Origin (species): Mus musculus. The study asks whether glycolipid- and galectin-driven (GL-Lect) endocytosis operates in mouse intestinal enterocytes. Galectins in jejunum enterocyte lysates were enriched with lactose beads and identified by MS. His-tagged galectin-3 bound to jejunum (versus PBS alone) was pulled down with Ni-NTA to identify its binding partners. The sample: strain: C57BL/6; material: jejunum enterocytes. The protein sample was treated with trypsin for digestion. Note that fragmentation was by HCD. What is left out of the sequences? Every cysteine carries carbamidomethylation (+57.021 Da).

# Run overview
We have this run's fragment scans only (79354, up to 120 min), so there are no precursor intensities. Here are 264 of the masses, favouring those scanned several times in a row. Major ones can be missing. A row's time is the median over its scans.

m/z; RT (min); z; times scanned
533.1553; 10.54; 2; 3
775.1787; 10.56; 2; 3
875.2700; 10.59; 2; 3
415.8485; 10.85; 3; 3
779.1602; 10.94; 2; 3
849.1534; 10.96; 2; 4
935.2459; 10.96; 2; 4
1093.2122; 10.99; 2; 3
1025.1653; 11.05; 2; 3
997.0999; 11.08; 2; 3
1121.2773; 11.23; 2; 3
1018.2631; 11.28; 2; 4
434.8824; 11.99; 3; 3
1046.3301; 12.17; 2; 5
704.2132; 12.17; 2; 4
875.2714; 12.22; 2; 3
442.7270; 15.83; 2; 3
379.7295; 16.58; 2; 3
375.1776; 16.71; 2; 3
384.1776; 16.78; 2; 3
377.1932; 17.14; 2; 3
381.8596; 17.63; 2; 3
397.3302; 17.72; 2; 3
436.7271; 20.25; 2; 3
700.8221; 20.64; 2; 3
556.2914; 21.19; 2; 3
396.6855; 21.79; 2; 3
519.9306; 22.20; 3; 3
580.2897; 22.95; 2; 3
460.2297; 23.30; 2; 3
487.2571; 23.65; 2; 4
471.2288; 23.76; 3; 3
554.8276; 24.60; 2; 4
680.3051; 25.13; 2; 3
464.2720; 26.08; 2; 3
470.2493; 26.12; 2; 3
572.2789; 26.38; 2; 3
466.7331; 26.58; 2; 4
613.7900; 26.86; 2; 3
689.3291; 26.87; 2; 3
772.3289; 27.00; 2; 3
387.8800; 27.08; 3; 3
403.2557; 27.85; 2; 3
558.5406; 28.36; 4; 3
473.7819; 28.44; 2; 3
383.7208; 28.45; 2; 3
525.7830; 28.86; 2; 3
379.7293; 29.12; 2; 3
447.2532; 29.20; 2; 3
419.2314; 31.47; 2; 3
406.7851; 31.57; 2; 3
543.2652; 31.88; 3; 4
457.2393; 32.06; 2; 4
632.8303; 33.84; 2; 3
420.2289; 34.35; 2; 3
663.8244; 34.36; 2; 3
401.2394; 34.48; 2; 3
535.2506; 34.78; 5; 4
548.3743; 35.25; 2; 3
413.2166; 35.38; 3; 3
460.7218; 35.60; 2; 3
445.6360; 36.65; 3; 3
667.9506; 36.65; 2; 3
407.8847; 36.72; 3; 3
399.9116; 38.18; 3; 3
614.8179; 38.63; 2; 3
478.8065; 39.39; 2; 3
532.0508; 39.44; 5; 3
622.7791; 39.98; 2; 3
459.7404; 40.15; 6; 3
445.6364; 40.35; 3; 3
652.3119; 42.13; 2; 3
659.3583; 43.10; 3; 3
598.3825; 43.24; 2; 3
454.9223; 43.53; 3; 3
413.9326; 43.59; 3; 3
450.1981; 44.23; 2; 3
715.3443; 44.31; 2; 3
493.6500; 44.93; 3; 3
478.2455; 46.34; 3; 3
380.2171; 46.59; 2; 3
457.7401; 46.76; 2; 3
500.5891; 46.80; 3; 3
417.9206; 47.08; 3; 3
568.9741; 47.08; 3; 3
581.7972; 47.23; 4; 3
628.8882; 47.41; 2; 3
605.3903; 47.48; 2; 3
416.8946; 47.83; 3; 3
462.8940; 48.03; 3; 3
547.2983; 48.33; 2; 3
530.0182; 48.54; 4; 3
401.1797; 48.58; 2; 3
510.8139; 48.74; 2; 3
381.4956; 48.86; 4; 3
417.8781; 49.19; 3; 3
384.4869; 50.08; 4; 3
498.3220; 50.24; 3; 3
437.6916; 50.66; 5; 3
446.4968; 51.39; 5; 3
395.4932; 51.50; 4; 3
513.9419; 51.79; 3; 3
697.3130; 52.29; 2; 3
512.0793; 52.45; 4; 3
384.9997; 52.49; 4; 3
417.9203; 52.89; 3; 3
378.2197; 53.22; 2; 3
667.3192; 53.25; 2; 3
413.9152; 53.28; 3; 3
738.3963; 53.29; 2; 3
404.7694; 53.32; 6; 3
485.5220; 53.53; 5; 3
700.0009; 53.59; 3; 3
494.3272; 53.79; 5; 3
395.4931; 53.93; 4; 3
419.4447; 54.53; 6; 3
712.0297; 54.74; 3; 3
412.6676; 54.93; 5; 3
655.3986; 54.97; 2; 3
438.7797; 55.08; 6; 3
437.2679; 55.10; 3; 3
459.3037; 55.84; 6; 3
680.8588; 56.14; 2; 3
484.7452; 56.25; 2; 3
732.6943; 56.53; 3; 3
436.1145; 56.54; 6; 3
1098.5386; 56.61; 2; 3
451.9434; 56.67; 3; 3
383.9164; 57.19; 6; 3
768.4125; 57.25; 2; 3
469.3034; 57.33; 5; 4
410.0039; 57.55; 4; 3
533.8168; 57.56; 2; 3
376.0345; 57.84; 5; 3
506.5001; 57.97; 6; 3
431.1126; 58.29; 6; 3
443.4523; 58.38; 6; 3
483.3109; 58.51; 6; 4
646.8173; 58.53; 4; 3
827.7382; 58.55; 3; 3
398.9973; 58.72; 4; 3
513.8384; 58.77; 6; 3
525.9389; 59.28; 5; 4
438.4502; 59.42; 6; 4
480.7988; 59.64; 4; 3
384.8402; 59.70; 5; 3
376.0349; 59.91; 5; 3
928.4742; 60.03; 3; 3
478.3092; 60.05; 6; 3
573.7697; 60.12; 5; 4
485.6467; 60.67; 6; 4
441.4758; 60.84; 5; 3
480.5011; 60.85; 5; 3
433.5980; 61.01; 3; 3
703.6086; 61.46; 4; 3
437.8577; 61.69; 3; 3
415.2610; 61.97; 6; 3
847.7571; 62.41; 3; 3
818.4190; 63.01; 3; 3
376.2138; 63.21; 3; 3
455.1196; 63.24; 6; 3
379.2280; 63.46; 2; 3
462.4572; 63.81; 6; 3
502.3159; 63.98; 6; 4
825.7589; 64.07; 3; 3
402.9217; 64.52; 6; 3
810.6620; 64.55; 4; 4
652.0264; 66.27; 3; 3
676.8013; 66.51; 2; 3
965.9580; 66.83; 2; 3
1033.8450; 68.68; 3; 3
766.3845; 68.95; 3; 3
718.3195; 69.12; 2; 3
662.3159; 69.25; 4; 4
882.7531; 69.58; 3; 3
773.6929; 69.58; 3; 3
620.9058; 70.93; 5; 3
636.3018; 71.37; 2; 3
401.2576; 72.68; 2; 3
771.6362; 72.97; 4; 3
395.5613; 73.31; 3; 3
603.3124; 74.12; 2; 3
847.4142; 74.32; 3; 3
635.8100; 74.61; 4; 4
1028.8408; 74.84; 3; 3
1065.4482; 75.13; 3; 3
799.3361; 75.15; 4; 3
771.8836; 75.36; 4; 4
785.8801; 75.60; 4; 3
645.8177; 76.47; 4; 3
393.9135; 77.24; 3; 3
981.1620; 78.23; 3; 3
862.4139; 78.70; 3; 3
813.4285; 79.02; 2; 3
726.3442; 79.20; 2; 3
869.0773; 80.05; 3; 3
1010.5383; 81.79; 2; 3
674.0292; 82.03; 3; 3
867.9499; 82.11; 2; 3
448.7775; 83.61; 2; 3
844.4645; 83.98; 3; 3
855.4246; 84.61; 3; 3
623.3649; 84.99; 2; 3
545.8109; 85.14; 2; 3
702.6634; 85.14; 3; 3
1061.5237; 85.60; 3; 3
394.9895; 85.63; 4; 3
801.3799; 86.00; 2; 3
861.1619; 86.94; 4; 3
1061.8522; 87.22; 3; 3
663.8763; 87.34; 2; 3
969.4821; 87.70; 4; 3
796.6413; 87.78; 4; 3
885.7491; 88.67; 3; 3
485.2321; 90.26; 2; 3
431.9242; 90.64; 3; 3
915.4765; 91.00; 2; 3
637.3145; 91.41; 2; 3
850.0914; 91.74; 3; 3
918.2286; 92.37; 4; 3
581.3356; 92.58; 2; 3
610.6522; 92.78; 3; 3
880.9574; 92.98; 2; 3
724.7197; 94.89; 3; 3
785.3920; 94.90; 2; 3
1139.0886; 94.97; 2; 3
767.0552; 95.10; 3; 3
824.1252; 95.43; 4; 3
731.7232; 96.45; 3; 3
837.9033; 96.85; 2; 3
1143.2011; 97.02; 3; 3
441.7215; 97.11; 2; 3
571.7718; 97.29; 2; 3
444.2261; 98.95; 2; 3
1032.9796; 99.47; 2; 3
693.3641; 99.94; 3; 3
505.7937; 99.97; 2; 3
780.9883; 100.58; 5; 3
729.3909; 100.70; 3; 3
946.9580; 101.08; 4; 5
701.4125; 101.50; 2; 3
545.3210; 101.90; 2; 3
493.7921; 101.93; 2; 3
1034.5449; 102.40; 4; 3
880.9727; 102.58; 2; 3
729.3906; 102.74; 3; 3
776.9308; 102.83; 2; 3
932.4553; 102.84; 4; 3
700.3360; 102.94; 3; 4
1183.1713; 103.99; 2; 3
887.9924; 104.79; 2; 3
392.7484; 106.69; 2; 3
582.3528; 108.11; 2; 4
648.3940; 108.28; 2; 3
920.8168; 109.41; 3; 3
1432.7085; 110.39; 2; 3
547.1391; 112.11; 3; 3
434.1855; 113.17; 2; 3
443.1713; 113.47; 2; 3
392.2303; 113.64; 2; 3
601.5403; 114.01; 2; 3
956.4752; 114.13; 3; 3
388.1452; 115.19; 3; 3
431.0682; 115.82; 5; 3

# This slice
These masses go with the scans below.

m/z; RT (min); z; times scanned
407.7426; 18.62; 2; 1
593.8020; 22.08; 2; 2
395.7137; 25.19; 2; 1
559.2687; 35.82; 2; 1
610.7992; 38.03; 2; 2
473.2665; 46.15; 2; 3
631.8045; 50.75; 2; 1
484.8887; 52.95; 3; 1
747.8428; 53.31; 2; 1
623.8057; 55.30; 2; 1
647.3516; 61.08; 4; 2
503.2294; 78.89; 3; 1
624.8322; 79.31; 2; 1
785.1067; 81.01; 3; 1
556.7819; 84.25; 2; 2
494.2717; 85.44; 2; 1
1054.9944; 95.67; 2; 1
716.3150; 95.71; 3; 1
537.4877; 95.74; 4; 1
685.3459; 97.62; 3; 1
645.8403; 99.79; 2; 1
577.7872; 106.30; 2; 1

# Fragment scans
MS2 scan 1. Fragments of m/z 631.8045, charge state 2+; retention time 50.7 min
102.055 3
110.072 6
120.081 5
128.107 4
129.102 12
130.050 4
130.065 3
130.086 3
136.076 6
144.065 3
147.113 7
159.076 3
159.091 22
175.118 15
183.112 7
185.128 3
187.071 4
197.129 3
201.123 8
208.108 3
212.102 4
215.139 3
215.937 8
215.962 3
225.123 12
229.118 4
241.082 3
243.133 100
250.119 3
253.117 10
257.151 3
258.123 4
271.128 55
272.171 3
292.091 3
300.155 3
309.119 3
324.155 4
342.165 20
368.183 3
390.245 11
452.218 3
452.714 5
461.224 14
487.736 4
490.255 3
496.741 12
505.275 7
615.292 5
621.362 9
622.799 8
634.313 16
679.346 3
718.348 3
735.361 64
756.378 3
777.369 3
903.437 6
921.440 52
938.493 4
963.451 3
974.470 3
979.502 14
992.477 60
Fragment assignments: 175.118 y1 | 390.245 y3 | 505.275 y4 | 634.313 y5 | 735.361 y6 | 368.183 y6++ | 921.440 y7 | 461.224 y7++ | 992.477 y8 | 496.741 y8++ | 271.128 b2 | 342.165 b3 | 903.437 y7-H2O | 452.218 y7-H2O++ | 452.714 y7-NH3++ | 974.470 y8-H2O | 487.736 y8-H2O++ | 253.117 b2-H2O | 324.155 b3-H2O | 130.050 a1 | 243.133 a2 | 622.799 parent-H2O++ | 185.128 IA internal | 258.123 AW internal | 102.055 immonium E | 159.091 immonium W
Candidate: (+42.01)-DIAWTEDSKR (confidence 45%)

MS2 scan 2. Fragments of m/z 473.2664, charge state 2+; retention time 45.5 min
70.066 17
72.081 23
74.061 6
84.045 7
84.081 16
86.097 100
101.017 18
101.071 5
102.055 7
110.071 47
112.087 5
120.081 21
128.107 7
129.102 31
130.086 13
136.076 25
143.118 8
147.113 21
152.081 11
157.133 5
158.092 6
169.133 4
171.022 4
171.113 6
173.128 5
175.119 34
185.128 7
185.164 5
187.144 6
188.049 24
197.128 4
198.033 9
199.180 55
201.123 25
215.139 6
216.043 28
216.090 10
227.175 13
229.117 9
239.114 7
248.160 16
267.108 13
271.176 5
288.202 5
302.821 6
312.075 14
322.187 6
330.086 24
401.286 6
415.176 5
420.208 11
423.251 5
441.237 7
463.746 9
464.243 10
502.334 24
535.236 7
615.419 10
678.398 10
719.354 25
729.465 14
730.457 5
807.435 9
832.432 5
Fragment assignments: 147.113 y1 | 248.160 y2 | 420.208 y4 | 535.236 y5 | 719.354 y7 | 832.432 y8 | 227.175 b2 | 129.102 y1-H2O | 130.086 y1-NH3 | 199.180 a2 | 74.061 immonium T | 84.081 immonium K-NH3 | 86.097 immonium L/I
Candidate: IIALDGDTK (confidence 99%)

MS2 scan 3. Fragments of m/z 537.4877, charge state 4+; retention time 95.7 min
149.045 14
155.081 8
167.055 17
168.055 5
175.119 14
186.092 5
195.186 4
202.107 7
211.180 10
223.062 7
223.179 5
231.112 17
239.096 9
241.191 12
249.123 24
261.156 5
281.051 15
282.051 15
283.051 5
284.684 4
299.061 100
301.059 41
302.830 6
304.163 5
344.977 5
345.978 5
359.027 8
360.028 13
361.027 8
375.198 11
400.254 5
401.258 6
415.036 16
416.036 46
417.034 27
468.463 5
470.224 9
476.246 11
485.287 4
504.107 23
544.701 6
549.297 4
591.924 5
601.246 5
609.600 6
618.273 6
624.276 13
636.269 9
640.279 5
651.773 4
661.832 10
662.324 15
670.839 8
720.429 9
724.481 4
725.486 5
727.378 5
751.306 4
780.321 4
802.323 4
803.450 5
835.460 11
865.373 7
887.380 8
Fragment assignments: 175.119 y1 | 304.163 y2 | 375.198 y3 | 476.246 y4 | 636.269 y5 | 751.306 y6 | 544.701 y9++ | 601.246 y10++ | 651.773 y11++ | 802.323 y14++ | 887.380 y16++ | 468.463 y17++++ | 618.273 y5-H2O | 249.123 a2
Candidate: EFPGLSDVTIAEVDCTAER plus a calcium ion in place of two protons (+37.947 Da), site not determined (confidence 90%)

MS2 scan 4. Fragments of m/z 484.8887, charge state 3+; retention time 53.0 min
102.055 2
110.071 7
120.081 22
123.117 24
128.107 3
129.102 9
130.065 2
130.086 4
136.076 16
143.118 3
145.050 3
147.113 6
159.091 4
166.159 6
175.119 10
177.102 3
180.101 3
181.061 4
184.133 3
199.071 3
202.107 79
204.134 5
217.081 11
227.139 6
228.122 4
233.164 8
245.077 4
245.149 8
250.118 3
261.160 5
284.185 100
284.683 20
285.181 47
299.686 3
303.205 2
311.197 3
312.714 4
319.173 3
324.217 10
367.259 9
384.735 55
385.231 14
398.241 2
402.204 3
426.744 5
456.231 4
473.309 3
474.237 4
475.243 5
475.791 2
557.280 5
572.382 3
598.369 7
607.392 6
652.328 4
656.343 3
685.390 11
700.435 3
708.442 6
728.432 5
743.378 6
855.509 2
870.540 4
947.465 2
Fragment assignments: 175.119 y1 | 319.173 y3 | 456.231 y4 | 557.280 y5 | 656.343 y6 | 743.378 y7 | 947.465 y9 | 474.237 y9++ | 245.077 b2 | 217.081 a2 | 102.055 immonium E | 110.071 immonium H | 120.081 immonium F
Candidate: DEGGFGFSVTHGSR (confidence 90%)

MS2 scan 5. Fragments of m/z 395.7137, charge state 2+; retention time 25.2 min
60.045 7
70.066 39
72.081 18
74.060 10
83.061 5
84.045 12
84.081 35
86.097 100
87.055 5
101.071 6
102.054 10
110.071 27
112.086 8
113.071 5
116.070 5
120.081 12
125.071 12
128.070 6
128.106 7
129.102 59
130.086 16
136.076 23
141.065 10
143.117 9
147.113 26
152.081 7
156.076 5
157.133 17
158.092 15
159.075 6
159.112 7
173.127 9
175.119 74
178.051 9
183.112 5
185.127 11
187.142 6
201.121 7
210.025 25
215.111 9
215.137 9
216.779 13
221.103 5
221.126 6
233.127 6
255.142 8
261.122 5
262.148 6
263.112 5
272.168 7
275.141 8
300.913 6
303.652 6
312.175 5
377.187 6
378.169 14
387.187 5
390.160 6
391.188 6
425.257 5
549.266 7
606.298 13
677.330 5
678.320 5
Fragment assignments: none made
Candidate: none found

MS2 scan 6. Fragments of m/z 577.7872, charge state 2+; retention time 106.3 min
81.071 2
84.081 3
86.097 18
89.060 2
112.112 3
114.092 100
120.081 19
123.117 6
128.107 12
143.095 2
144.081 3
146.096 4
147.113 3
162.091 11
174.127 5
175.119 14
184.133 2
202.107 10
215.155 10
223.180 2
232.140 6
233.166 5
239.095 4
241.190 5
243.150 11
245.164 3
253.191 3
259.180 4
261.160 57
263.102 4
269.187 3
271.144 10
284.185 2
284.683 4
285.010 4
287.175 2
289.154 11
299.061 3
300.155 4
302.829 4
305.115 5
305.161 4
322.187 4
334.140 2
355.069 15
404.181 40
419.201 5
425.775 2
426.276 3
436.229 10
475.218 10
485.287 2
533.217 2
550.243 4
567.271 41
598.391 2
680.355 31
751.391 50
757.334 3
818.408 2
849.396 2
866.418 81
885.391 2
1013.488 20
Fragment assignments: 175.119 y1 | 322.187 y2 | 436.229 y3 | 567.271 y4 | 680.355 y5 | 751.391 y6 | 866.418 y7 | 1013.488 y8 | 289.154 b2 | 404.181 b3 | 475.218 b4 | 305.161 y2-NH3 | 419.201 y3-NH3 | 550.243 y4-NH3 | 849.396 y7-NH3 | 271.144 b2-H2O | 114.092 a1 | 261.160 a2 | 263.102 FD internal | 300.155 DAI internal | 334.140 FDA internal | 86.097 immonium L/I | 120.081 immonium F
Candidate: (+42.01)-VFDAIMNFR (confidence 90%)

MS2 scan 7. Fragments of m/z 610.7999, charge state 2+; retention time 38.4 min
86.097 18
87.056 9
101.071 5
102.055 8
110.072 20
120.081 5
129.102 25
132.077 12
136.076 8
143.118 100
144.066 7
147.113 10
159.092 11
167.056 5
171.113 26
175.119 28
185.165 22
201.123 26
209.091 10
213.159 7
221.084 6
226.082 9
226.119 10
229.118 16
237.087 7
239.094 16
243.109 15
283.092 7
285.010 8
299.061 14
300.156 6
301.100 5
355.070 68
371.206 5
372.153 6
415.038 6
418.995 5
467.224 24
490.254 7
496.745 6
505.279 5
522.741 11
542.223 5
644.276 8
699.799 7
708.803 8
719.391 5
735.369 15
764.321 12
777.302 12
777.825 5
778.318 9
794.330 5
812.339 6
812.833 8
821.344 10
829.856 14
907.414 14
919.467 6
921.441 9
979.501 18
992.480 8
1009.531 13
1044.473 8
Fragment assignments: 175.119 y1 | 505.279 y4 | 735.369 y6 | 921.441 y7 | 992.480 y8 | 496.745 y8++ | 229.118 b2 | 300.156 b3 | 201.123 a2 | 86.097 immonium L/I | 102.055 immonium E | 159.092 immonium W
Candidate: DIAWTEDSKR (confidence 99%)

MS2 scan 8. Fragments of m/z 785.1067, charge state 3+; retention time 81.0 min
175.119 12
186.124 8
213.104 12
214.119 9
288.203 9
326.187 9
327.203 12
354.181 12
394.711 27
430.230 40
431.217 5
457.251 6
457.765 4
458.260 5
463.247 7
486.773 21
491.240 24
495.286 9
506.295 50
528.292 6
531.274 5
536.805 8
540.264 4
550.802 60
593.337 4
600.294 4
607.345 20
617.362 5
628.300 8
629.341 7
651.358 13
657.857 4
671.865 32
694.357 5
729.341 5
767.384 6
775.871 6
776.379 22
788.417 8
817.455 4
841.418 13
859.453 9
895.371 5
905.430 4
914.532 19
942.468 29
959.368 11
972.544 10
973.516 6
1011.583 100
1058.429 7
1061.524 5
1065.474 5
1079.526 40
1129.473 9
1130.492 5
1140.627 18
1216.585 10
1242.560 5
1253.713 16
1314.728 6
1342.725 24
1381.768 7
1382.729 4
Fragment assignments: 175.119 y1 | 288.203 y2 | 617.362 y5 | 914.532 y8 | 457.765 y8++ | 1011.583 y9 | 506.295 y9++ | 1140.627 y10 | 1253.713 y11 | 1381.768 y12 | 651.358 b7 | 788.417 b8 | 394.711 b8++ | 859.453 b9 | 430.230 b9++ | 972.544 b10 | 486.773 b10++ | 550.802 b11++ | 607.345 b12++ | 1342.725 b13 | 671.865 b13++ | 186.124 y3-H2O++ | 214.119 a3 | 1314.728 a13
Candidate: (+42.01)-AGARPGVHALQLEPPTVVETLR (confidence 99%)

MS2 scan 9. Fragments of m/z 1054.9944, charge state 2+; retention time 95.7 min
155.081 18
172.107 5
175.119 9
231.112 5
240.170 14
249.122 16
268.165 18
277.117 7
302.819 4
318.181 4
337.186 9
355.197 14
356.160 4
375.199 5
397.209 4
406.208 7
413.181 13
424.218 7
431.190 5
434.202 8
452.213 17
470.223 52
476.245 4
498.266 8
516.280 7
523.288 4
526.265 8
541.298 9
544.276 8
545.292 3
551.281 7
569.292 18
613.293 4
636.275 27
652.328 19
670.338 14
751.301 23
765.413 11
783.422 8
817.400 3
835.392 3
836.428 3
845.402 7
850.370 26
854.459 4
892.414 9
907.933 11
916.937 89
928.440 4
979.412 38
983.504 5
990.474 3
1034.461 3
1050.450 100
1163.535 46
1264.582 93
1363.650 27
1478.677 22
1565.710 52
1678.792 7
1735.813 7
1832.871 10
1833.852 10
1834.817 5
Compared with scan 3, the neutral mass is about 37.95 Da lighter. Shared peaks include that scan's y1, y3, y4, y5 and y6.
Fragment assignments: 175.119 y1 | 375.199 y3 | 476.245 y4 | 636.275 y5 | 751.301 y6 | 850.370 y7 | 979.412 y8 | 1050.450 y9 | 1163.535 y10 | 1264.582 y11 | 1363.650 y12 | 1478.677 y13 | 1565.710 y14 | 1678.792 y15 | 1735.813 y16 | 1832.871 y17 | 916.937 y17++ | 990.474 y18++ | 277.117 b2 | 431.190 b4 | 544.276 b5 | 845.402 b8 | 907.933 y17-H2O++ | 356.160 b3-H2O | 413.181 b4-H2O | 526.265 b5-H2O | 613.293 b6-H2O | 928.440 b9-H2O | 249.122 a2 | 516.280 a5 | 155.081 PG internal | 268.165 PGL internal | 355.197 PGLS internal | 470.223 PGLSD internal | 569.292 PGLSDV internal
Candidate: EFPGLSDVTIAEVDCTAER (confidence 99%)
Looks chimeric with: FGLLDQDLSNIGPAYDNQK, 2+, precursor 1054.52. Ions: 318.181 b3 | 835.392 y7 | 892.414 y8 | 1833.852 b17

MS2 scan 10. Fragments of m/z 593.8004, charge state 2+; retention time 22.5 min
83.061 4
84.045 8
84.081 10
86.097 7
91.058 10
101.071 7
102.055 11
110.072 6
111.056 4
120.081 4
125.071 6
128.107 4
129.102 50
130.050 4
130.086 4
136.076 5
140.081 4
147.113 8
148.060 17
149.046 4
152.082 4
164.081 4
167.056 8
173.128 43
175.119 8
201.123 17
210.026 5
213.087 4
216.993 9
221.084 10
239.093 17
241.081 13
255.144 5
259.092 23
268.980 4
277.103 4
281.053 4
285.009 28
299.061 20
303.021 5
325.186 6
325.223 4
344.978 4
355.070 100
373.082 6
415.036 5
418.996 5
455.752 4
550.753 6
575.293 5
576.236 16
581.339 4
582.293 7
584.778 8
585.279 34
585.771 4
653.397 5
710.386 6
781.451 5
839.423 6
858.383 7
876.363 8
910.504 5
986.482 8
Fragment assignments: 148.060 y1 | 277.103 y2 | 858.383 y7 | 986.482 y8 | 201.123 b2 | 653.397 b6 | 781.451 b7 | 910.504 b8 | 455.752 b8++ | 130.050 y1-H2O | 259.092 y2-H2O | 173.128 a2 | 325.186 PVQ internal | 325.223 VKP internal | 84.045 immonium E-H2O | 84.081 immonium K-NH3 | 101.071 immonium Q | 102.055 immonium E
Candidate: TVKPVQQEEE (confidence 99%)

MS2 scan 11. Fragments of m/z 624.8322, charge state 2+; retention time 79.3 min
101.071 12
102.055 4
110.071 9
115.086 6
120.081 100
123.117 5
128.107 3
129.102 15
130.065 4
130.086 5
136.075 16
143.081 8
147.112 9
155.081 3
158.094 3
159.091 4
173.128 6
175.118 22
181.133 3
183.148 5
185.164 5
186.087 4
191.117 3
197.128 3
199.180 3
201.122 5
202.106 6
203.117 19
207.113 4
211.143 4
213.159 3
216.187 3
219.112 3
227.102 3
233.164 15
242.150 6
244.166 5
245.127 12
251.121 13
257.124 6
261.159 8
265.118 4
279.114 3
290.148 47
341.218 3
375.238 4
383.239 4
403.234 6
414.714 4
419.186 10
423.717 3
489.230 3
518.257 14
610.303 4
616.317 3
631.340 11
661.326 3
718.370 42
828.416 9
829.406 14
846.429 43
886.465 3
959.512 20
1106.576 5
Fragment assignments: 175.118 y1 | 419.186 y3 | 518.257 y4 | 631.340 y5 | 718.370 y6 | 846.429 y7 | 423.717 y7++ | 1106.576 y9 | 143.081 b2 | 290.148 b3 | 403.234 b4 | 959.512 b9 | 158.094 y1-NH3 | 828.416 y7-H2O | 829.406 y7-NH3 | 414.714 y7-H2O++ | 115.086 a2 | 375.238 a4 | 616.317 parent-NH3++ | 173.128 SL-CO internal | 185.164 LV-CO internal | 191.117 AF-CO internal | 201.122 SL internal | 213.159 LV internal | 219.112 AF internal | 233.164 FL-CO internal | 242.150 LQ internal | 261.159 FL internal | 101.071 immonium Q | 102.055 immonium E | 120.081 immonium F
Candidate: AAFLQSLVEDR (confidence 99%)

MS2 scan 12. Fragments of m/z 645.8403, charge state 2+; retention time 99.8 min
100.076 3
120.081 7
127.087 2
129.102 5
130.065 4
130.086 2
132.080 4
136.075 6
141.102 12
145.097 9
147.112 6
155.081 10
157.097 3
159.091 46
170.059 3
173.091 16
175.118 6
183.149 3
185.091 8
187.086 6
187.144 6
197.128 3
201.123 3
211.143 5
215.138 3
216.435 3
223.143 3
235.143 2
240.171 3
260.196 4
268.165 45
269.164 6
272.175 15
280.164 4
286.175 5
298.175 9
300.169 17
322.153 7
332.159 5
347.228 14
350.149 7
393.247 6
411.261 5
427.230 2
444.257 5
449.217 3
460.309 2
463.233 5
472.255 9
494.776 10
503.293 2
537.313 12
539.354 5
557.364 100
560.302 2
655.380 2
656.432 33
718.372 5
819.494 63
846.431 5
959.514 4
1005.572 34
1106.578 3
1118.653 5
Fragment assignments: 175.118 y1 | 718.372 y6 | 846.431 y7 | 959.514 y8 | 1106.578 y9 | 185.091 b2 | 332.159 b3 | 427.230 b4-H2O | 157.097 a2 | 120.081 immonium F
Candidate: (+42.01)-AAFLQSLVEDR (confidence 30%)

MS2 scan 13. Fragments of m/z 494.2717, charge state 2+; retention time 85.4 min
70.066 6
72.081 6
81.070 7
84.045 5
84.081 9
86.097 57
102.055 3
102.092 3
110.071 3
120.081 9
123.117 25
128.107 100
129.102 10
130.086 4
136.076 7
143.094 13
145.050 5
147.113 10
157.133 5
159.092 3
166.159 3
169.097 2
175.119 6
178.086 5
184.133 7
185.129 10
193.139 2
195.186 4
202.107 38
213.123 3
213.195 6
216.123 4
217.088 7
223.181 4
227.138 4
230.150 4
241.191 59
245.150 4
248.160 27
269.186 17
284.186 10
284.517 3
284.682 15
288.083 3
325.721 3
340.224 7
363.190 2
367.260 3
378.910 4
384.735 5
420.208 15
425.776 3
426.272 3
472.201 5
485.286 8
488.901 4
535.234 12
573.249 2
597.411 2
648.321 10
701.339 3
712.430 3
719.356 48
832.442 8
Relative to scan 2, the neutral mass is about 42.01 Da heavier. Shared peaks include scan 2's y1, y2, y4, y5, y7 and y8. Moved by the same mass: that scan's b2 to 269.186.
Fragment assignments: 147.113 y1 | 248.160 y2 | 363.190 y3 | 420.208 y4 | 535.234 y5 | 648.321 y6 | 719.356 y7 | 832.442 y8 | 269.186 b2 | 340.224 b3 | 129.102 y1-H2O | 130.086 y1-NH3 | 230.150 y2-H2O | 701.339 y7-H2O | 128.107 a1 | 241.191 a2 | 157.133 IA-CO internal | 185.129 IA internal | 288.083 DGD internal | 84.081 immonium K-NH3 | 86.097 immonium L/I
Candidate: (+42.01)-IIALDGDTK (confidence 85%)

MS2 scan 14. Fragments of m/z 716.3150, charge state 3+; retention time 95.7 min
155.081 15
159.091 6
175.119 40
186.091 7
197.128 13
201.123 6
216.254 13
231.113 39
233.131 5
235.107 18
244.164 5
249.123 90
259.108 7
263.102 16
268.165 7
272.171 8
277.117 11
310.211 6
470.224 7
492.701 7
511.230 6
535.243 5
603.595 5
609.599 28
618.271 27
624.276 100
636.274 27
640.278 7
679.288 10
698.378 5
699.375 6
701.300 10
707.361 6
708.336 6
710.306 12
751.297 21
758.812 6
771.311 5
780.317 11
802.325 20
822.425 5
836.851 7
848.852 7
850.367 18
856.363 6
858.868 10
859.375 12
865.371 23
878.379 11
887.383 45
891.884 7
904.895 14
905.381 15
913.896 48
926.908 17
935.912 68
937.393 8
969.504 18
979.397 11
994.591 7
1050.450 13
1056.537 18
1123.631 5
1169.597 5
Same neutral mass as scan 3, at another charge and at about the same time. A modification may sit on another residue here, which would move the fragments between the two sites. Recurring here: that scan's y1, y5, y6, y14++ and y16++.
Fragment assignments: 175.119 y1 | 636.274 y5 | 751.297 y6 | 850.367 y7 | 979.397 y8 | 1050.450 y9 | 758.812 y13++ | 802.325 y14++ | 858.868 y15++ | 887.383 y16++ | 935.912 y17++ | 277.117 b2 | 618.271 y5-H2O | 624.276 y11-NH3++ | 878.379 y16-H2O++ | 926.908 y17-H2O++ | 259.108 b2-H2O | 249.123 a2 | 710.306 parent-H2O+++ | 155.081 PG internal | 201.123 LS internal | 268.165 PGL internal | 859.375 y15++ M+1
Candidate: EFPGLSDVTIAEVDCTAER with a calcium ion in place of two protons (+37.947 Da) (unlocalised) (confidence 90%)

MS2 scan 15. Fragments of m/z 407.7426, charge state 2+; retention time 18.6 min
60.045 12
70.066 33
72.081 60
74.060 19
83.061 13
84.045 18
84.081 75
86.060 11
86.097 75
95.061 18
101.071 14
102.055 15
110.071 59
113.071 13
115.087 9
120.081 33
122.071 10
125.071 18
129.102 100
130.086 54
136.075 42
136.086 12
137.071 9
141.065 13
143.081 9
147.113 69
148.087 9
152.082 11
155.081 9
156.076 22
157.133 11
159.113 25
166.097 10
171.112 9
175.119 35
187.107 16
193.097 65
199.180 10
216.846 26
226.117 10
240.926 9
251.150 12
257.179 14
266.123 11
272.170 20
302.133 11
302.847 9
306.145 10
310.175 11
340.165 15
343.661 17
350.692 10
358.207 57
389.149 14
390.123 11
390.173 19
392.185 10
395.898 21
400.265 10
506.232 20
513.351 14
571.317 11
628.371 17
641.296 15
Fragment assignments: 175.119 y1 | 272.170 y2 | 400.265 y3 | 513.351 y4 | 257.179 y4++ | 628.371 y5 | 358.207 y6++ | 187.107 b2 | 302.133 b3 | 159.113 a2 | 60.045 immonium S | 70.066 immonium P | 72.081 immonium V | 84.081 immonium K-NH3 | 86.097 immonium L/I
Candidate: VSDLKPR (confidence 85%) / VSEVKPR (confidence 10%)

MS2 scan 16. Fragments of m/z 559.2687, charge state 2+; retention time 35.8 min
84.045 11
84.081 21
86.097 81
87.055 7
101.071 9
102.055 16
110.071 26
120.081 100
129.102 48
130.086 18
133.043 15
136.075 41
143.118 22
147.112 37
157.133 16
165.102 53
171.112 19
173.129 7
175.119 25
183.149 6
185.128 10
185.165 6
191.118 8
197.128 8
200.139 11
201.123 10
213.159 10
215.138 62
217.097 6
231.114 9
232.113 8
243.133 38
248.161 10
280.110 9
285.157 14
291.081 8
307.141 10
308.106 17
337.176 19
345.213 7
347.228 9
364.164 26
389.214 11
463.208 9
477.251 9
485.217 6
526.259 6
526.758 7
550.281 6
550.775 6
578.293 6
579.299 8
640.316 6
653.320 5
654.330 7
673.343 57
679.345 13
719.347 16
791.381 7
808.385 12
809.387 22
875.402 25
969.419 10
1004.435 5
Fragment assignments: 175.119 y1 | 463.208 y3 | 673.343 y5 | 337.176 y5++ | 875.402 y7 | 1004.435 y8 | 243.133 b2 | 215.138 a2 | 84.045 immonium E-H2O | 86.097 immonium L/I | 101.071 immonium Q | 102.055 immonium E | 133.043 immonium C(cam)
Candidate: LESDPICQR (confidence 99%)
Looks chimeric with: FCETTIGCK, 2+, precursor 558.25. Ions: 147.112 y1 | 307.141 y2 | 308.106 b2 | 364.164 y3 | 477.251 y4 | 578.293 y5 | 679.345 y6 | 808.385 y7

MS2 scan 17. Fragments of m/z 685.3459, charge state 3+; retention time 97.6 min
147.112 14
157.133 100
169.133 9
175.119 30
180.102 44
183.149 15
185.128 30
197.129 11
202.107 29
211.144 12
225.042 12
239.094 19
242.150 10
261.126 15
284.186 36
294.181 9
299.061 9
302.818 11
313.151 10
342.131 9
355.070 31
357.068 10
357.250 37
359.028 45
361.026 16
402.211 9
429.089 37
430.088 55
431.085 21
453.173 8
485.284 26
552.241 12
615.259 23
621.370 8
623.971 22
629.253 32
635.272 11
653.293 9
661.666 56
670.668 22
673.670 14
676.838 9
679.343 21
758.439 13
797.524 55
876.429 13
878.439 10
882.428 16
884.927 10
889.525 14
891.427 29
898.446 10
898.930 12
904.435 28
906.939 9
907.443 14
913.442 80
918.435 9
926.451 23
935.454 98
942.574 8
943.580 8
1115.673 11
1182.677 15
Fragment assignments: 175.119 y1 | 797.524 y7 | 878.439 y17++ | 906.939 y18++ | 935.454 y19++ | 623.971 y19+++ | 661.666 y20+++ | 185.128 b2 | 242.150 b3 | 926.451 y19-H2O++ | 918.435 b11-H2O | 157.133 a2 | 679.343 parent-H2O+++ | 907.443 y18++ M+1
Candidate: ALGGASGGYTTGPEPLVSLLR + a calcium ion in place of two protons (+37.947 Da) (site open) (confidence 40%)

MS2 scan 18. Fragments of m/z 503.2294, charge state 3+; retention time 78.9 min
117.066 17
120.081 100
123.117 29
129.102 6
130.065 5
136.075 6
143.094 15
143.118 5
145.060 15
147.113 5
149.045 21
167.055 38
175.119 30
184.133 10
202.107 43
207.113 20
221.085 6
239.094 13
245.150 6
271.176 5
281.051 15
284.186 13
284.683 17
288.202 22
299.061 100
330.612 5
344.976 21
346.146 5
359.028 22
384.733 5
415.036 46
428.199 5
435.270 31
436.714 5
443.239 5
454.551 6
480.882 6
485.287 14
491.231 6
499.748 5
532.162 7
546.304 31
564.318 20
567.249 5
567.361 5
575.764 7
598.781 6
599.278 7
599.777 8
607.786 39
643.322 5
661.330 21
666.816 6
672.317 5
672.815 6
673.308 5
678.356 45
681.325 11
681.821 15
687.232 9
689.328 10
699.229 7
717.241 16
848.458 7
Fragment assignments: 175.119 y1 | 288.202 y2 | 435.270 y3 | 564.318 y4 | 678.356 y5 | 848.458 y7 | 145.060 b2 | 532.162 b5 | 717.241 b7 | 271.176 y2-NH3 | 546.304 y4-H2O | 661.330 y5-NH3 | 599.777 y10-H2O++ | 673.308 y11-H2O++ | 699.229 b7-H2O | 117.066 a2 | 120.081 immonium F
Candidate: GSFSEQGINEFLR, carrying an aluminium ion in place of three protons (+23.958 Da) at an undetermined site (confidence 90%)

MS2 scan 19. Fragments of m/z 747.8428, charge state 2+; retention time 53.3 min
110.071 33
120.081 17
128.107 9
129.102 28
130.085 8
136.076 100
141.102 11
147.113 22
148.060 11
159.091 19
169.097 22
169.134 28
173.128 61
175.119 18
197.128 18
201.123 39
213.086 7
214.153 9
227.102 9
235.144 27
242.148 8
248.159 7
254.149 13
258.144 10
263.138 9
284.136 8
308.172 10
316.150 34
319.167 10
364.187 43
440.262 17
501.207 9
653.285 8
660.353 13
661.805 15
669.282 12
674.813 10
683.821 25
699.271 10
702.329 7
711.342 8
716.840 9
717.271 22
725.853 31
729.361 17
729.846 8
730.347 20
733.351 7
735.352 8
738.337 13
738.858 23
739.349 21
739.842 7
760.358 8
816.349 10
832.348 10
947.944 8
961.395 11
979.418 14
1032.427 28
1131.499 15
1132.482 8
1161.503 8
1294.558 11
Fragment assignments: 148.060 y1 | 316.150 y3 | 669.282 y6 | 832.348 y7 | 961.395 y8 | 1032.427 y9 | 1131.499 y10 | 1294.558 y11 | 201.123 b2 | 364.187 b3 | 173.128 a2 | 501.207 AEYH internal | 110.071 immonium H | 136.076 immonium Y
Candidate: SLYVAEYHSEPAE (confidence 99%)

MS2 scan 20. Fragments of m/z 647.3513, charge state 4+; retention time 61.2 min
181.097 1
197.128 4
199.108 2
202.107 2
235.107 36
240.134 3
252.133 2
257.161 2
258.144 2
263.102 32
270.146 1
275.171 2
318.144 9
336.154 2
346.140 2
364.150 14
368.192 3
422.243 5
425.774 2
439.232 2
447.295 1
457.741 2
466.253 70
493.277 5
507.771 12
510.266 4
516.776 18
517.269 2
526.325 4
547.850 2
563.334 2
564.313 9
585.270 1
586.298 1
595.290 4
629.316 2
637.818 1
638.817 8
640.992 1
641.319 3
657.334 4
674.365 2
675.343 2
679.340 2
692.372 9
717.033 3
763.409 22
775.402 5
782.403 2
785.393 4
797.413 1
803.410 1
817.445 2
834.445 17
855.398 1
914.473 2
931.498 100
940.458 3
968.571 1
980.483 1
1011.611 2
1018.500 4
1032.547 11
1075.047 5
Fragment assignments: 775.402 y13++ | 517.269 y13+++ | 940.458 y16++ | 1018.500 y18++ | 679.340 y18+++ | 1075.047 y19++ | 717.033 y19+++ | 782.403 y21+++ | 257.161 y2-NH3
Candidate: LKPVIGVNTDPERSEGHLCLPVR (confidence 60%)
Looks chimeric with: DFTPAAQAAFQK, 2+, precursor 647.83. Ions: 263.102 b2 | 275.171 y2 | 364.150 b3 | 422.243 y3 | 493.277 y4 | 564.313 y5 | 692.372 y6 | 763.409 y7 | 834.445 y8 | 931.498 y9 | 1032.547 y10

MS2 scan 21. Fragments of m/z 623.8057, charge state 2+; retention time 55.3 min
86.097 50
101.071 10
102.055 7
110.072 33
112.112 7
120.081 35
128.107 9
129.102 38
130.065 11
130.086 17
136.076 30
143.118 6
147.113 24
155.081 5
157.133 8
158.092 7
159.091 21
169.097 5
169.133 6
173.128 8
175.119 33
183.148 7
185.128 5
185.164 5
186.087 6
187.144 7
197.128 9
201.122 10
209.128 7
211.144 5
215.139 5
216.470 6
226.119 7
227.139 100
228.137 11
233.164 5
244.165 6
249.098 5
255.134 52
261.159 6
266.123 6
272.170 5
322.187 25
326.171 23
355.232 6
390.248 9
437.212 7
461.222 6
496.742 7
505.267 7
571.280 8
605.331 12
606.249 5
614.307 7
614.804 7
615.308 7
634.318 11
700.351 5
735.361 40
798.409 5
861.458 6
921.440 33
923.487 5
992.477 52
Relative to scan 7, the neutral mass is about 26.01 Da heavier. Recurring here: that scan's y1, y4, y6, y7, y8 and y8++. Shifted by that mass: that scan's b2 to 255.134, b3 to 326.171.
Fragment assignments: 175.119 y1 | 390.248 y3 | 505.267 y4 | 634.318 y5 | 735.361 y6 | 921.440 y7 | 461.222 y7++ | 992.477 y8 | 496.742 y8++ | 255.134 b2 | 326.171 b3 | 158.092 y1-NH3 | 227.139 a2 | 614.804 parent-H2O++ | 157.133 IA-CO internal | 185.128 IA internal | 86.097 immonium L/I | 102.055 immonium E | 159.091 immonium W | 615.308 parent-H2O++ M+1
Candidate: (+26.02)-DIAWTEDSKR (confidence 75%)

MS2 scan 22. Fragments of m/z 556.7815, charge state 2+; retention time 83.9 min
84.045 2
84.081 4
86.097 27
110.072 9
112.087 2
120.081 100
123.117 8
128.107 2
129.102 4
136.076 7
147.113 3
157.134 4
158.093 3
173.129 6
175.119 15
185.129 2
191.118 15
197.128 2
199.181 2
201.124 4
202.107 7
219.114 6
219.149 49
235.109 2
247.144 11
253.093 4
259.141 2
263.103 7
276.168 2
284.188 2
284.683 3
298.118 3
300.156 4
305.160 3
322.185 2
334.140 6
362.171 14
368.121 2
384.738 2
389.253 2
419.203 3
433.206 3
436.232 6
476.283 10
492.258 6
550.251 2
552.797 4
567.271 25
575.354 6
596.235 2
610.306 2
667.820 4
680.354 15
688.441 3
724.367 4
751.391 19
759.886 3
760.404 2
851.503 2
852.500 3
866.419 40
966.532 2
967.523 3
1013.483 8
Against scan 6, this peptide measures about 42.01 Da lighter. Recurring here: scan 6's y1, y2, y3, y4, y5, y6, y7 and y8. Moved by the same mass: that scan's b2 to 247.144, b3 to 362.171, b4 to 433.206.
Fragment assignments: 175.119 y1 | 322.185 y2 | 436.232 y3 | 567.271 y4 | 680.354 y5 | 751.391 y6 | 866.419 y7 | 1013.483 y8 | 247.144 b2 | 362.171 b3 | 433.206 b4 | 158.093 y1-NH3 | 305.160 y2-NH3 | 419.203 y3-NH3 | 219.149 a2 | 157.134 AI-CO internal | 185.129 AI internal | 235.109 FD-CO internal | 263.103 FD internal | 300.156 DAI internal | 334.140 FDA internal | 86.097 immonium L/I | 112.087 immonium R-NH3 | 120.081 immonium F
Candidate: VFDAIMNFR (confidence 99%)
Looks chimeric with: FAIDDHDYLVSLTR, 3+, precursor 555.61. Ions: 219.114 b2 | 276.168 y2 | 389.253 y3 | 476.283 y4 | 575.354 y5 | 851.503 y7

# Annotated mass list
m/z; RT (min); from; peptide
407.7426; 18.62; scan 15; VSDLKPR
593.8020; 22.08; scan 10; TVKPVQQEEE
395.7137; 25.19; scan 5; unassigned
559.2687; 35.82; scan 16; LESDPICQR
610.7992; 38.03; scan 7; DIAWTEDSKR
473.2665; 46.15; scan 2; IIALDGDTK
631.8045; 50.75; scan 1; (+42.01)-DIAWTEDSKR (only a guess)
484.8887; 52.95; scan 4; DEGGFGFSVTHGSR
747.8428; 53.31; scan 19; SLYVAEYHSEPAE
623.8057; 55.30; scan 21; (+26.02)-DIAWTEDSKR (uncertain)
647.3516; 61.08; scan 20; LKPVIGVNTDPERSEGHLCLPVR (uncertain)
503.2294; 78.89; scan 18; GSFSEQGINEFLR + an aluminium ion in place of three protons (+23.958 Da) (site open)
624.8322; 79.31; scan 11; AAFLQSLVEDR
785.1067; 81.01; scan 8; (+42.01)-AGARPGVHALQLEPPTVVETLR
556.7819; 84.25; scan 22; VFDAIMNFR
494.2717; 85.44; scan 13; (+42.01)-IIALDGDTK
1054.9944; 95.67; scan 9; EFPGLSDVTIAEVDCTAER
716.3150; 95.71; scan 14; EFPGLSDVTIAEVDCTAER + a calcium ion in place of two protons (+37.947 Da) (site open)
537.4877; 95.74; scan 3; EFPGLSDVTIAEVDCTAER, carrying a calcium ion in place of two protons (+37.947 Da) at an undetermined site
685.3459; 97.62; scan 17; ALGGASGGYTTGPEPLVSLLR + a calcium ion in place of two protons (+37.947 Da) (site open) (only a guess)
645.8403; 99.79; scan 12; (+42.01)-AAFLQSLVEDR (only a guess)
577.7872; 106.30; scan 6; (+42.01)-VFDAIMNFR